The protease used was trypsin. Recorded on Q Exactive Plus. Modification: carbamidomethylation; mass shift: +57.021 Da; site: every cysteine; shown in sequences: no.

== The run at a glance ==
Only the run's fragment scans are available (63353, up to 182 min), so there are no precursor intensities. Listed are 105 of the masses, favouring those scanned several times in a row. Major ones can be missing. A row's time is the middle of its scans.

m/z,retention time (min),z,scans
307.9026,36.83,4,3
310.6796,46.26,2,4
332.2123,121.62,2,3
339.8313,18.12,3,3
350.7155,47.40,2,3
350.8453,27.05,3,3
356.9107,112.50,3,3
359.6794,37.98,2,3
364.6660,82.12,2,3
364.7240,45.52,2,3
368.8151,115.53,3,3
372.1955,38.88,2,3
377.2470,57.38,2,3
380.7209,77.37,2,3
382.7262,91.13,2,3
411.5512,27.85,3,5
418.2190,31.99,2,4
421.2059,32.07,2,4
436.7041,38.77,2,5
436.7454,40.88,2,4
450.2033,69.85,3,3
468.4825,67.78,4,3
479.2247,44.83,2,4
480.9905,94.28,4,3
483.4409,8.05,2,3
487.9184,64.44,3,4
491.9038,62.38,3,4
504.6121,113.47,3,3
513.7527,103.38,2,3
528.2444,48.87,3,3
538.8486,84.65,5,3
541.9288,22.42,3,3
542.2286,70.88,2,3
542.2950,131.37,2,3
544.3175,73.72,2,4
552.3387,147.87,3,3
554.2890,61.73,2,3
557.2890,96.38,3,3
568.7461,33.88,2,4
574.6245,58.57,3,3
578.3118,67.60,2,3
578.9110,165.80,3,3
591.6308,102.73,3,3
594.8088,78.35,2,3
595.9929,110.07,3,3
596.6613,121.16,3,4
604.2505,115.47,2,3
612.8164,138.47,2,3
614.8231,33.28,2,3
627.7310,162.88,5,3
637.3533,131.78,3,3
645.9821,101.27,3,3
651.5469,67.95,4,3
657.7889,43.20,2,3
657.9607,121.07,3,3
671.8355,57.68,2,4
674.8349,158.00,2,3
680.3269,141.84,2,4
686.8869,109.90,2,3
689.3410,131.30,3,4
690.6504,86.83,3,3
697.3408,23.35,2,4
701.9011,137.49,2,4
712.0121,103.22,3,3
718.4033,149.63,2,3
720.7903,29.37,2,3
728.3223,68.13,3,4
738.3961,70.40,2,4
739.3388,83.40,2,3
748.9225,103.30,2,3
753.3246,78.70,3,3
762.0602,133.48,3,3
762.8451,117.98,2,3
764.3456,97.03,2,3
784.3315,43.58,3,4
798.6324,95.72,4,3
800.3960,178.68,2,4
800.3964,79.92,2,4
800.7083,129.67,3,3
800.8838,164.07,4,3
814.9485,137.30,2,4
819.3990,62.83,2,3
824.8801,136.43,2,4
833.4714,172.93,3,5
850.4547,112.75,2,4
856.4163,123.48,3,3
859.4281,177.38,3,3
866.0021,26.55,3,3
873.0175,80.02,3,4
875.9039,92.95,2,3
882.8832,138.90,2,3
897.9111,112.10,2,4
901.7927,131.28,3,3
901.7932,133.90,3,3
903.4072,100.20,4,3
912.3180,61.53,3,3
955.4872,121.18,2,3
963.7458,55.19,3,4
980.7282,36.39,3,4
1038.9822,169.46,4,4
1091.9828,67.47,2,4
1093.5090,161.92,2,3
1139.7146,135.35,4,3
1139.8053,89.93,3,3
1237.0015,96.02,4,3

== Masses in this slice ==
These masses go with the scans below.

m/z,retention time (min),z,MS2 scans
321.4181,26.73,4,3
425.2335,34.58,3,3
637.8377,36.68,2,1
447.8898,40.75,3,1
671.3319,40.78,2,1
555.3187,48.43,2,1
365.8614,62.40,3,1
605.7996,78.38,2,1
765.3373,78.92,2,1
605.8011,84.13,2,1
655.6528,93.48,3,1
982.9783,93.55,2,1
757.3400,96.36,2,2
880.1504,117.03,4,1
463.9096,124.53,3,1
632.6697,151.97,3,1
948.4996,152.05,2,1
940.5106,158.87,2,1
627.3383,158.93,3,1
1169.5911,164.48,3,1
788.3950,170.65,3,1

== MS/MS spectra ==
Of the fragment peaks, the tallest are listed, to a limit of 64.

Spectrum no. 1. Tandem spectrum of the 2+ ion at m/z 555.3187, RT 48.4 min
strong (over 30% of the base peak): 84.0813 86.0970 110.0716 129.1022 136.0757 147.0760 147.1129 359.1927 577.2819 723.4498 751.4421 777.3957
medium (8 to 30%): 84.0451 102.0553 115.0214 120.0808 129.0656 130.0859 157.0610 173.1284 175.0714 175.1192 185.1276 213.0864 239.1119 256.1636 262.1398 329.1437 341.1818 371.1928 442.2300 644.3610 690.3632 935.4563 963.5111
Peak assignments: none
Match: no peptide assigned

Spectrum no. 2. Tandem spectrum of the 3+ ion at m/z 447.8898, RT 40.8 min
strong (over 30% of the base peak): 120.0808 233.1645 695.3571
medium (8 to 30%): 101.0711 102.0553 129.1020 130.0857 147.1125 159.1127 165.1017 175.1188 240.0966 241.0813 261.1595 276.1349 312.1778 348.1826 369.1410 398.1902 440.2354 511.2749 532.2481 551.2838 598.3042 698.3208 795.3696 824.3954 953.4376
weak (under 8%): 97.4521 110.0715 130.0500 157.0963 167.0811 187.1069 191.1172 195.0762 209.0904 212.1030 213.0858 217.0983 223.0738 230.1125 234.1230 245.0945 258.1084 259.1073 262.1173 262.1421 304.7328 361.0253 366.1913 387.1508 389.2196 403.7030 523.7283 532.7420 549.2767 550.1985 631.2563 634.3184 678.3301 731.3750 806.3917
Peak assignments: 101.0711 imm. Q | 102.0553 imm. E | 110.0715 imm. H | 120.0808 imm. F | 175.1188 y1 | 230.1125 internal QE-CO | 233.1645 a2 | 240.0966 internal QE-H2O | 258.1084 internal QE | 261.1595 b2 | 276.1349 internal FQ | 312.1778 y2 | 348.1826 y6++ | 369.1410 internal QEE-H2O | 387.1508 internal QEE | 389.2196 b3 | 403.7030 y7-H2O++ | 440.2354 y3 | 511.2749 y4 | 532.2481 y9-H2O++ | 532.7420 y9-NH3++ | 598.3042 y5 | 678.3301 y6-NH3 | 695.3571 y6 | 806.3917 y7-H2O | 824.3954 y7 | 953.4376 y8
Match: LFQEEPSAQHR
Match confidence: near certain, 99%
Alternatives: none

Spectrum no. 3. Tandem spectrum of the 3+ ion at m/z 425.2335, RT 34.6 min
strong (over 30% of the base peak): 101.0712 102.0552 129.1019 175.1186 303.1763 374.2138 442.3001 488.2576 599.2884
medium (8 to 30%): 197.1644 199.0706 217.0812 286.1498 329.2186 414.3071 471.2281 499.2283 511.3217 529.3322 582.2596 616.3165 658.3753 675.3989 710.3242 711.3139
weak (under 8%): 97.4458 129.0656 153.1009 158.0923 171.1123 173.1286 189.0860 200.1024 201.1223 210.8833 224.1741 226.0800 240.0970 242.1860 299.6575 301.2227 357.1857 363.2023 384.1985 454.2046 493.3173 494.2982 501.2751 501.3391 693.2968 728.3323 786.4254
Peak assignments: 101.0712 imm. Q | 102.0552 imm. E | 158.0923 y1-NH3 | 173.1286 internal LS-CO | 175.1186 y1 | 189.0860 internal SE-CO | 199.0706 internal SE-H2O | 200.1024 internal AQ | 201.1223 internal LS | 217.0812 internal SE | 224.1741 b2-H2O | 242.1860 b2 | 286.1498 y2-NH3 | 301.2227 a3 | 303.1763 y2 | 329.2186 b3 | 357.1857 y3-NH3 | 374.2138 y3 | 414.3071 a4 | 442.3001 b4 | 471.2281 y4-NH3 | 488.2576 y4 | 501.3391 a5 | 511.3217 b5-H2O | 529.3322 b5 | 599.2884 y5-NH3 | 616.3165 y5 | 658.3753 b6 | 728.3323 y6-NH3 | 786.4254 b7
Match: KLSISEQNAQR
Match confidence: near certain, 99%
Alternatives: none

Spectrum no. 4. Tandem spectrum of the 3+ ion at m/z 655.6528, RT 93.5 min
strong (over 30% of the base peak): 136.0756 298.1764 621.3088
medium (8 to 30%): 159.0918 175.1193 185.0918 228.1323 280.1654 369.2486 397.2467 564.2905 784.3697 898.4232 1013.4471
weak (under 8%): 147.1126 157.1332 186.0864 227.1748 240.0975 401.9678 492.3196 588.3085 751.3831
Peak assignments: 136.0756 imm. Y | 175.1193 y1 | 185.0918 b2 | 186.0864 internal GQ | 280.1654 b3-H2O | 298.1764 b3 | 369.2486 a4 | 397.2467 b4 | 492.3196 b5-H2O | 564.2905 y5 | 621.3088 y6 | 784.3697 y7 | 898.4232 y8 | 1013.4471 y9
Match: PSIVLGQEQDNYGGGFQR
Match confidence: near certain, 99%
Alternatives: none

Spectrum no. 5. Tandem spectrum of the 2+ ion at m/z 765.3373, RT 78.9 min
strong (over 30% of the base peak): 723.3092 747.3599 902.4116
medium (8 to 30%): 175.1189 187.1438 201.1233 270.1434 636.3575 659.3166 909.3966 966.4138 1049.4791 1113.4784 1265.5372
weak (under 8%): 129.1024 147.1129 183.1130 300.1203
Peak assignments: 175.1189 y1 | 183.1130 b2-H2O | 201.1233 b2 | 270.1434 b3-H2O | 723.3092 y6 | 902.4116 y8-CH4SO | 909.3966 y7 | 966.4138 y8 | 1049.4791 y9-CH4SO | 1113.4784 y9
Match: VTSEFGWSANM(+15.99)ER
Match confidence: near certain, 98%
Alternatives: none

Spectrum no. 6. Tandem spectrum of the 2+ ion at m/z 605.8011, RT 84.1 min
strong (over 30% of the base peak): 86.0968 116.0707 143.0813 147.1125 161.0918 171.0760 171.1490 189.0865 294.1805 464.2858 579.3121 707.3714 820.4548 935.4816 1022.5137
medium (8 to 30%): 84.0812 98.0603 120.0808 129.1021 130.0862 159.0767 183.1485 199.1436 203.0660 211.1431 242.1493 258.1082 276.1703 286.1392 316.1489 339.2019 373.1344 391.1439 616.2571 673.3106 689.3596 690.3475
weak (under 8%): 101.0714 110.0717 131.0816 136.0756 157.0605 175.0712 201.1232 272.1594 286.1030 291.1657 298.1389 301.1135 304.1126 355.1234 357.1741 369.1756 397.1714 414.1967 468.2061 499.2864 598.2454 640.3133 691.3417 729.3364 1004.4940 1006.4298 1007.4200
Peak assignments: 84.0812 imm. K-NH3 | 86.0968 imm. L/I | 101.0714 imm. Q | 120.0808 imm. F | 129.1021 y1-H2O | 130.0862 y1-NH3 | 147.1125 y1 | 161.0918 a2 | 171.0760 b2-H2O | 175.0712 internal SD-CO | 189.0865 b2 | 203.0660 internal SD | 242.1493 internal LQ | 258.1082 b3-H2O | 276.1703 y2-H2O | 286.1030 internal TSD-H2O | 286.1392 internal DGI | 294.1805 y2 | 298.1389 internal SDL-H2O | 301.1135 internal QDG | 304.1126 internal TSD | 316.1489 internal SDL | 357.1741 internal DLQ | 373.1344 b4-H2O | 391.1439 b4 | 414.1967 internal LQDG | 464.2858 y4 | 579.3121 y5 | 689.3596 y6-H2O | 690.3475 y6-NH3 | 707.3714 y6 | 820.4548 y7 | 935.4816 y8 | 1004.4940 y9-H2O | 1022.5137 y9
Match: STSDLQDGIFK
Match confidence: near certain, 99%
Alternatives: none

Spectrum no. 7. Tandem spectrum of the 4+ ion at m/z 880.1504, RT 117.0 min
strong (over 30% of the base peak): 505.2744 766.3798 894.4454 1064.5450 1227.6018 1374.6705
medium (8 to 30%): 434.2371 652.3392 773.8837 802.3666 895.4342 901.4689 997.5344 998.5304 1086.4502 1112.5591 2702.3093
Peak assignments: 434.2371 y4 | 505.2744 y5 | 652.3392 y6 | 766.3798 y7 | 802.3666 b8 | 894.4454 y8 | 1064.5450 y10 | 1086.4502 b11-H2O
Match: GTSEDSKPTNSPVDDESSLGFSSEGIQNFASTAR
Match confidence: toss-up, 60%
Alternatives: none

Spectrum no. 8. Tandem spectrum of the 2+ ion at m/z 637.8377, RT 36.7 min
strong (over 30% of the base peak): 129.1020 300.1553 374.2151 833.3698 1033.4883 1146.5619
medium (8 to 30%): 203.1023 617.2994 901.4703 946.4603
Peak assignments: 374.2151 y3 | 617.2994 y5 | 833.3698 y7 | 901.4703 b8 | 946.4603 y8 | 1033.4883 y9 | 1146.5619 y10
Match: KLSISEQN(+0.98)AQR
Match confidence: very likely, 95%
Alternatives: none

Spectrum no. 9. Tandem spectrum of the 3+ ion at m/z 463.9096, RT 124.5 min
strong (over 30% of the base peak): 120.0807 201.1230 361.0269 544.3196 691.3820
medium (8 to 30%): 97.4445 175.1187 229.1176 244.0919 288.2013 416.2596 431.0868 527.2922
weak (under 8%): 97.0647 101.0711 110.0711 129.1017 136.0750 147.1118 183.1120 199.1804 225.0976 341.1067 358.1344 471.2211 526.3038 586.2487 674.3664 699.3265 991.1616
Peak assignments: 101.0711 imm. Q | 120.0807 imm. F | 175.1187 y1 | 201.1230 a2 | 229.1176 b2 | 244.0919 internal DQ | 288.2013 y2 | 358.1344 internal DQN | 416.2596 y3 | 471.2211 internal LDQN | 526.3038 y4-H2O | 527.2922 y4-NH3 | 544.3196 y4 | 586.2487 b5 | 674.3664 y5-NH3 | 691.3820 y5 | 699.3265 b6
Match: DLDQNLFQQLR
Match confidence: near certain, 99%
Alternatives: none

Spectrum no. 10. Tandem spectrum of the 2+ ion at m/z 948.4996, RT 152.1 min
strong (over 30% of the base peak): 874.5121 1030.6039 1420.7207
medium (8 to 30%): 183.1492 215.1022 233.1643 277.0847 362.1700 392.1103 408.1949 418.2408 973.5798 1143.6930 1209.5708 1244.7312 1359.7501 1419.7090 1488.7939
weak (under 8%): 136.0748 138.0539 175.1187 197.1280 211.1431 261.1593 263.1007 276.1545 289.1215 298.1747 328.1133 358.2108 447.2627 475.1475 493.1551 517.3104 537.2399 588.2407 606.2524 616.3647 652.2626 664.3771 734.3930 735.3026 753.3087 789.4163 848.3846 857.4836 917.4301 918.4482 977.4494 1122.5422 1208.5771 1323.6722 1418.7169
Peak assignments: 175.1187 y1 | 183.1492 internal PL-CO | 197.1280 internal VP | 211.1431 internal PL | 233.1643 a2 | 261.1593 b2 | 277.0847 internal M(+15.99)E | 358.2108 internal PLF | 392.1103 internal M(+15.99)ED | 408.1949 b3 | 418.2408 y4 | 493.1551 internal M(+15.99)EDT | 517.3104 y5 | 537.2399 b4 | 652.2626 b5 | 664.3771 y6 | 735.3026 b6-H2O | 753.3087 b6 | 848.3846 b7-H2O | 857.4836 y8-NH3 | 874.5121 y8 | 973.5798 y9 | 1030.6039 y10 | 1143.6930 y11 | 1244.7312 y12 | 1359.7501 y13 | 1488.7939 y14
Match: FIM(+15.99)EDTIGVPLFVGSVR
Match confidence: near certain, 99%
Alternatives: none

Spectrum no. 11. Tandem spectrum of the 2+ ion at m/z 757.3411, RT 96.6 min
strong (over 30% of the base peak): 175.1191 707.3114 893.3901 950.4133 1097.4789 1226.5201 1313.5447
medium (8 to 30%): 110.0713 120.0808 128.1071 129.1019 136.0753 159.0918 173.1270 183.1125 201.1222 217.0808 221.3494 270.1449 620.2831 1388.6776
Compared with scan 5, the neutral mass is about 15.99 Da lighter. Shared peaks include that scan's b2 and y1. Moved by the same mass: that scan's y6 to 707.3114, y7 to 893.3901, y8 to 950.4133, y9 to 1097.4789.
Peak assignments: 120.0808 imm. F | 159.0918 imm. W | 173.1270 a2 | 175.1191 y1 | 183.1125 b2-H2O | 201.1222 b2 | 217.0808 internal SE | 270.1449 b3-H2O | 620.2831 y5 | 707.3114 y6 | 893.3901 y7 | 950.4133 y8 | 1097.4789 y9 | 1226.5201 y10 | 1313.5447 y11
Match: VTSEFGWSANMER
Match confidence: near certain, 99%
Alternatives: none

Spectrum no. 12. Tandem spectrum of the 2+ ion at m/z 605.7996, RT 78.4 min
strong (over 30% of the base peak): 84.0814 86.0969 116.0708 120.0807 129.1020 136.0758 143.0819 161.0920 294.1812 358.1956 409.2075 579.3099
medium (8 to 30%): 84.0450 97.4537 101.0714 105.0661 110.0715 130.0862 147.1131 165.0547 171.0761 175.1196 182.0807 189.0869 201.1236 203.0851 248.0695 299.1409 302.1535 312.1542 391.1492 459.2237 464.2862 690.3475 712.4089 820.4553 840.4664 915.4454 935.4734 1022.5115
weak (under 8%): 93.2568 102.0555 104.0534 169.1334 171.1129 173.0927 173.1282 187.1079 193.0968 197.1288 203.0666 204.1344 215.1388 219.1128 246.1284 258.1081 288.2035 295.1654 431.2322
Same precursor as scan 6, but 6 min earlier. The peaks in common include that scan's b4, y1, y2, y4, y5, y7, y8 and y9.
Peak assignments: 84.0450 imm. Q-NH3 | 84.0814 imm. K-NH3 | 86.0969 imm. L/I | 101.0714 imm. Q | 120.0807 imm. F | 129.1020 y1-H2O | 130.0862 y1-NH3 | 147.1131 y1 | 161.0920 a2 | 171.0761 b2-H2O | 189.0869 b2 | 258.1081 b3-H2O | 294.1812 y2 | 391.1492 b4 | 464.2862 y4 | 579.3099 y5 | 690.3475 y6-NH3 | 820.4553 y7 | 935.4734 y8 | 1022.5115 y9
Match: STSDLQDGIFK
Match confidence: near certain, 99%
Alternatives: none

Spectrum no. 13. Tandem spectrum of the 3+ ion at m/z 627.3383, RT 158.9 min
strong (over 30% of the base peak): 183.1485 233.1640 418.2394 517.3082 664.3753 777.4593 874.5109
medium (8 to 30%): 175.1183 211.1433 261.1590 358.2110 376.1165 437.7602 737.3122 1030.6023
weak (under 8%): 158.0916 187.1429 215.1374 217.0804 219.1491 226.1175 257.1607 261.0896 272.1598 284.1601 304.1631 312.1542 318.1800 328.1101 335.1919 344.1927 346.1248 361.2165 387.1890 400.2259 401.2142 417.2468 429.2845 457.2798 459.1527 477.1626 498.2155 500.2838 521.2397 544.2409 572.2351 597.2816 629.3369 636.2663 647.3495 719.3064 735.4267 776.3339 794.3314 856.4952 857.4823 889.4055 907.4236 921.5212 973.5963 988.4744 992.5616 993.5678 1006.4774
Against scan 10, the neutral mass is about 15.99 Da lighter. Recurring here: scan 10's b2, y1, y4, y5, y6, y8 and y10. Moved by the same mass: that scan's b4 to 521.2397, b5 to 636.2663, b6 to 737.3122.
Peak assignments: 158.0916 y1-NH3 | 175.1183 y1 | 183.1485 internal PL-CO | 187.1429 internal TI-CO | 211.1433 internal PL | 215.1374 internal TI | 217.0804 internal DT | 233.1640 a2 | 257.1607 y2-NH3 | 261.0896 internal ME | 261.1590 b2 | 272.1598 internal TIG | 304.1631 internal FVG | 328.1101 internal EDT-H2O | 344.1927 y3-NH3 | 346.1248 internal EDT | 358.2110 internal PLF | 361.2165 y3 | 376.1165 internal MED | 387.1890 internal DTIG | 400.2259 y4-H2O | 401.2142 y4-NH3 | 417.2468 internal LFVG | 418.2394 y4 | 437.7602 y8++ | 457.2798 internal VPLF | 477.1626 internal MEDT | 500.2838 y5-NH3 | 517.3082 y5 | 521.2397 b4 | 636.2663 b5 | 647.3495 y6-NH3 | 664.3753 y6 | 719.3064 b6-H2O | 737.3122 b6 | 777.4593 y7 | 856.4952 y8-H2O | 857.4823 y8-NH3 | 874.5109 y8 | 889.4055 b8-H2O | 907.4236 b8 | 988.4744 b9-H2O | 1006.4774 b9 | 1030.6023 y10
Match: FIMEDTIGVPLFVGSVR
Match confidence: near certain, 99%
Alternatives: none

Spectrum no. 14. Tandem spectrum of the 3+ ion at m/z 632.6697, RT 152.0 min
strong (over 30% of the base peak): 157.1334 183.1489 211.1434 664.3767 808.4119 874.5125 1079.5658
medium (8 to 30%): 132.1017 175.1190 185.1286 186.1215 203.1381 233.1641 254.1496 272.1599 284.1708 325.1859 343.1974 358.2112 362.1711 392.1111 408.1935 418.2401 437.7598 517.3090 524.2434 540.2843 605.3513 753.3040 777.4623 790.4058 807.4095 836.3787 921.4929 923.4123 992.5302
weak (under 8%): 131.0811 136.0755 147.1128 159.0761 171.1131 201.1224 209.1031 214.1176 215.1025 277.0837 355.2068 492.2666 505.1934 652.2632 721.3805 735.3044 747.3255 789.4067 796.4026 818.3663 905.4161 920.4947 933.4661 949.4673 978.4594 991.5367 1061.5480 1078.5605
Same neutral mass as scan 10, at another charge and at about the same time. Shared peaks include scan 10's b3, b5, b6, y1, y4, y5, y6 and y8.
Peak assignments: 175.1190 y1 | 233.1641 a2 | 254.1496 internal GVP | 272.1599 internal TIG | 343.1974 internal VGSV | 358.2112 internal PLF | 392.1111 internal M(+15.99)ED | 408.1935 b3 | 418.2401 y4 | 437.7598 y8++ | 505.1934 internal IM(+15.99)ED | 517.3090 y5 | 652.2632 b5 | 664.3767 y6 | 735.3044 b6-H2O | 753.3040 b6 | 777.4623 y7 | 874.5125 y8 | 923.4123 b8
Match: FIM(+15.99)EDTIGVPLFVGSVR
Match confidence: near certain, 99%
Alternatives: none

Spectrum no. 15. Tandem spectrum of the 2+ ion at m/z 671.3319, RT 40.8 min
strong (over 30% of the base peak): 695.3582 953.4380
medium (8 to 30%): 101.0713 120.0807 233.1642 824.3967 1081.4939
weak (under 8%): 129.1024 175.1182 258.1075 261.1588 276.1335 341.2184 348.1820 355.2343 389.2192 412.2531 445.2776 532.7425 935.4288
The same neutral mass as scan 2, in a different charge state and at about the same time. Recurring here: scan 2's b2, b3, y1, y6, y6++, y7 and y8.
Peak assignments: 101.0713 imm. Q | 120.0807 imm. F | 175.1182 y1 | 233.1642 a2 | 258.1075 internal QE | 261.1588 b2 | 276.1335 internal FQ | 348.1820 y6++ | 389.2192 b3 | 532.7425 y9-NH3++ | 695.3582 y6 | 824.3967 y7 | 935.4288 y8-H2O | 953.4380 y8 | 1081.4939 y9
Match: LFQEEPSAQHR
Match confidence: near certain, 99%
Alternatives: none

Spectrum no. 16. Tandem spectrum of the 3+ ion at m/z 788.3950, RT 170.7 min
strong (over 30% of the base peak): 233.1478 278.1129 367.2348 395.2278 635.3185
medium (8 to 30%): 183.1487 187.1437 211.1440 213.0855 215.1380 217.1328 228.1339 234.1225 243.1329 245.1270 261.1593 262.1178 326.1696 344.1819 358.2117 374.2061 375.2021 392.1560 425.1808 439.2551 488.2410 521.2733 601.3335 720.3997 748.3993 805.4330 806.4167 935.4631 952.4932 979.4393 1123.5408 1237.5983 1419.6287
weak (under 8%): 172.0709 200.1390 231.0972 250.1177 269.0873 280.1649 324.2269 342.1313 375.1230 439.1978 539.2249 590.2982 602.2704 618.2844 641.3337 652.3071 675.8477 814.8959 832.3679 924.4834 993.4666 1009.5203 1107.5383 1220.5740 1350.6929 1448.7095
Peak assignments: 215.1380 y2-H2O | 217.1328 a2 | 233.1478 y2 | 245.1270 b2 | 262.1178 internal GFG | 344.1819 y3-H2O | 358.2117 b3 | 374.2061 internal PLY | 375.2021 internal NFL | 392.1560 internal NYN | 425.1808 internal YNF | 521.2733 b4 | 539.2249 internal NYNF | 601.3335 internal PLYNL | 618.2844 b5-NH3 | 635.3185 b5 | 748.3993 b6 | 805.4330 b7 | 935.4631 b8-NH3 | 952.4932 b8 | 1009.5203 b9 | 1123.5408 b10 | 1220.5740 b11-NH3 | 1237.5983 b11 | 1350.6929 b12
Match: FPLYNLGFGNNLNYNFLETL
Match confidence: near certain, 99%
Alternatives: none

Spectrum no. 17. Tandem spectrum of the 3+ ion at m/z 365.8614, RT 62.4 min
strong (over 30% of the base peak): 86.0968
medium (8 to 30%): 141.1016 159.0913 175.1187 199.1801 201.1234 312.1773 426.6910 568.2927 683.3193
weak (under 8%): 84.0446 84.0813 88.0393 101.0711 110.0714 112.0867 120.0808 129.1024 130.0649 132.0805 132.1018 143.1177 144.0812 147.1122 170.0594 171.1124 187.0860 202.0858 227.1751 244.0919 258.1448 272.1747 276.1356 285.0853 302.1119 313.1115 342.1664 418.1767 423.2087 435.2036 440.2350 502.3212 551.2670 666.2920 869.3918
Peak assignments: 84.0446 imm. Q-NH3 | 86.0968 imm. L/I | 88.0393 imm. D | 101.0711 imm. Q | 110.0714 imm. H | 112.0867 imm. R-NH3 | 159.0913 imm. W | 175.1187 y1 | 199.1801 a2 | 227.1751 b2 | 244.0919 internal DQ | 276.1356 y4-NH3++ | 302.1119 internal WD | 312.1773 y2 | 342.1664 y5++ | 423.2087 y3-NH3 | 426.6910 y6-NH3++ | 435.2036 y6++ | 440.2350 y3 | 551.2670 y4-NH3 | 568.2927 y4 | 666.2920 y5-NH3 | 683.3193 y5 | 869.3918 y6
Match: LLWDQQHR
Match confidence: near certain, 99%
Alternatives: none

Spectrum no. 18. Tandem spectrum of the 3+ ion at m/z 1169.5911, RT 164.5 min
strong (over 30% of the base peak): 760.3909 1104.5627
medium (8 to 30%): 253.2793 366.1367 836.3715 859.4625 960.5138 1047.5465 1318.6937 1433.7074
Peak assignments: 760.3909 y6 | 836.3715 b8 | 859.4625 y7 | 960.5138 y8 | 1047.5465 y9 | 1104.5627 y10 | 1318.6937 y12 | 1433.7074 y13
Match: FESSSLGQQLNLNLLENWDTLGSTVSQLQER
Match confidence: very likely, 90%
Alternatives: none

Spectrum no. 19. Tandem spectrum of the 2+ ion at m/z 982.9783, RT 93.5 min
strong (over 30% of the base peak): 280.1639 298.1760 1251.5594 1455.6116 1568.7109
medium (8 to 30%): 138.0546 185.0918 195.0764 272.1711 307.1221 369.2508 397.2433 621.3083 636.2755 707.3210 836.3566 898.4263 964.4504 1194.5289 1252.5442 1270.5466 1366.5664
The same neutral mass as scan 4, in a different charge state and at about the same time. Shared peaks include scan 4's b2, b3, b4, y6 and y8.
Peak assignments: 185.0918 b2 | 280.1639 b3-H2O | 298.1760 b3 | 369.2508 a4 | 397.2433 b4 | 621.3083 y6 | 898.4263 y8 | 1252.5442 y11-H2O | 1270.5466 y11 | 1455.6116 y13 | 1568.7109 y14
Match: PSIVLGQEQDNYGGGFQR
Match confidence: very likely, 90%
Alternatives: none

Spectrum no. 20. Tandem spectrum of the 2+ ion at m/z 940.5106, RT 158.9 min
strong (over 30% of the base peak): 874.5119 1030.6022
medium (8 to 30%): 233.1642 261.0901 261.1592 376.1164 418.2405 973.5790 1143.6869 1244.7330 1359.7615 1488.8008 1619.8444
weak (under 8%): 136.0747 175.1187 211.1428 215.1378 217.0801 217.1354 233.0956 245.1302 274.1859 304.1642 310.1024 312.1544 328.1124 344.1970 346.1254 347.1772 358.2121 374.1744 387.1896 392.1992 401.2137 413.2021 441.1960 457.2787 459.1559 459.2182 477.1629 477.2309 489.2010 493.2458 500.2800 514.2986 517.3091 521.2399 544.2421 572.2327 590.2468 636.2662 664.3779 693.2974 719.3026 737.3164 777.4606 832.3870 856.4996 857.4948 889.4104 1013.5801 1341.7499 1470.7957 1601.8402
The same neutral mass as scan 13, at another charge and at about the same time. Recurring here: that scan's b6, y1, y4, y5, y6, y7, y8 and y10.
Peak assignments: 175.1187 y1 | 211.1428 internal PL | 215.1378 internal TI | 217.0801 internal DT | 217.1354 internal IM-CO | 233.0956 internal ME-CO | 233.1642 a2 | 245.1302 internal IM | 261.0901 internal ME | 261.1592 b2 | 274.1859 y2 | 304.1642 internal FVG | 328.1124 internal EDT-H2O | 346.1254 internal EDT | 358.2121 internal PLF | 374.1744 internal IME | 376.1164 internal MED | 387.1896 internal DTIG | 392.1992 b3 | 401.2137 y4-NH3 | 418.2405 y4 | 457.2787 internal VPLF | 477.1629 internal MEDT | 489.2010 internal IMED | 493.2458 a4 | 500.2800 y5-NH3 | 514.2986 internal PLFVG | 517.3091 y5 | 521.2399 b4 | 636.2662 b5 | 664.3779 y6 | 719.3026 b6-H2O | 737.3164 b6 | 777.4606 y7 | 832.3870 b7-H2O | 856.4996 y8-H2O | 874.5119 y8 | 889.4104 b8-H2O | 973.5790 y9 | 1013.5801 y10-NH3 | 1030.6022 y10 | 1143.6869 y11 | 1244.7330 y12 | 1341.7499 y13-H2O | 1359.7615 y13 | 1470.7957 y14-H2O | 1488.8008 y14 | 1601.8402 y15-H2O | 1619.8444 y15
Match: FIMEDTIGVPLFVGSVR
Match confidence: very likely, 90%
Alternatives: none

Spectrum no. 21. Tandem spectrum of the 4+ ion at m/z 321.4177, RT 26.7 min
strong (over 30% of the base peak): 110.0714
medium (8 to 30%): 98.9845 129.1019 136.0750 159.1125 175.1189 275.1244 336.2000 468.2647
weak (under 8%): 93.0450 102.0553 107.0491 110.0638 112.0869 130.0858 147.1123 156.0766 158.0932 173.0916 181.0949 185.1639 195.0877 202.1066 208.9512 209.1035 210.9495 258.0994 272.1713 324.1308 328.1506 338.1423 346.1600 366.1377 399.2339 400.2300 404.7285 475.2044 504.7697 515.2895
Peak assignments: 102.0553 imm. E | 110.0714 imm. H | 112.0869 imm. R-NH3 | 158.0932 y1-NH3 | 175.1189 y1 | 209.1035 internal HA | 272.1713 y2 | 275.1244 b2 | 328.1506 b3-H2O | 336.2000 y6++ | 338.1423 internal HAE | 346.1600 b3 | 400.2300 internal SVGR | 404.7285 y7++ | 468.2647 y4-NH3 | 475.2044 b4 | 504.7697 y9++
Match: HHAEHSVGRPR
Match confidence: near certain, 99%
Alternatives: none

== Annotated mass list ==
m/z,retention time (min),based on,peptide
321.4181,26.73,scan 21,HHAEHSVGRPR
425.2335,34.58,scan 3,KLSISEQNAQR
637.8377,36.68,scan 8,KLSISEQN(+0.98)AQR
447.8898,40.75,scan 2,LFQEEPSAQHR
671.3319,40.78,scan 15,LFQEEPSAQHR
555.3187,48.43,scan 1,not assigned
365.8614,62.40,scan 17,LLWDQQHR
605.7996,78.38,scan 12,STSDLQDGIFK
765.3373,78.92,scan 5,VTSEFGWSANM(+15.99)ER
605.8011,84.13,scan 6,STSDLQDGIFK
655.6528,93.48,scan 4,PSIVLGQEQDNYGGGFQR
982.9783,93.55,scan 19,PSIVLGQEQDNYGGGFQR
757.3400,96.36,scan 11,VTSEFGWSANMER
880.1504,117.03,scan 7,GTSEDSKPTNSPVDDESSLGFSSEGIQNFASTAR (uncertain)
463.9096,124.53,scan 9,DLDQNLFQQLR
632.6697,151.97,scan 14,FIM(+15.99)EDTIGVPLFVGSVR
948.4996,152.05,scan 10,FIM(+15.99)EDTIGVPLFVGSVR
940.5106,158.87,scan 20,FIMEDTIGVPLFVGSVR
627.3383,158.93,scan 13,FIMEDTIGVPLFVGSVR
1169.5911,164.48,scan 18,FESSSLGQQLNLNLLENWDTLGSTVSQLQER
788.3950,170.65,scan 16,FPLYNLGFGNNLNYNFLETL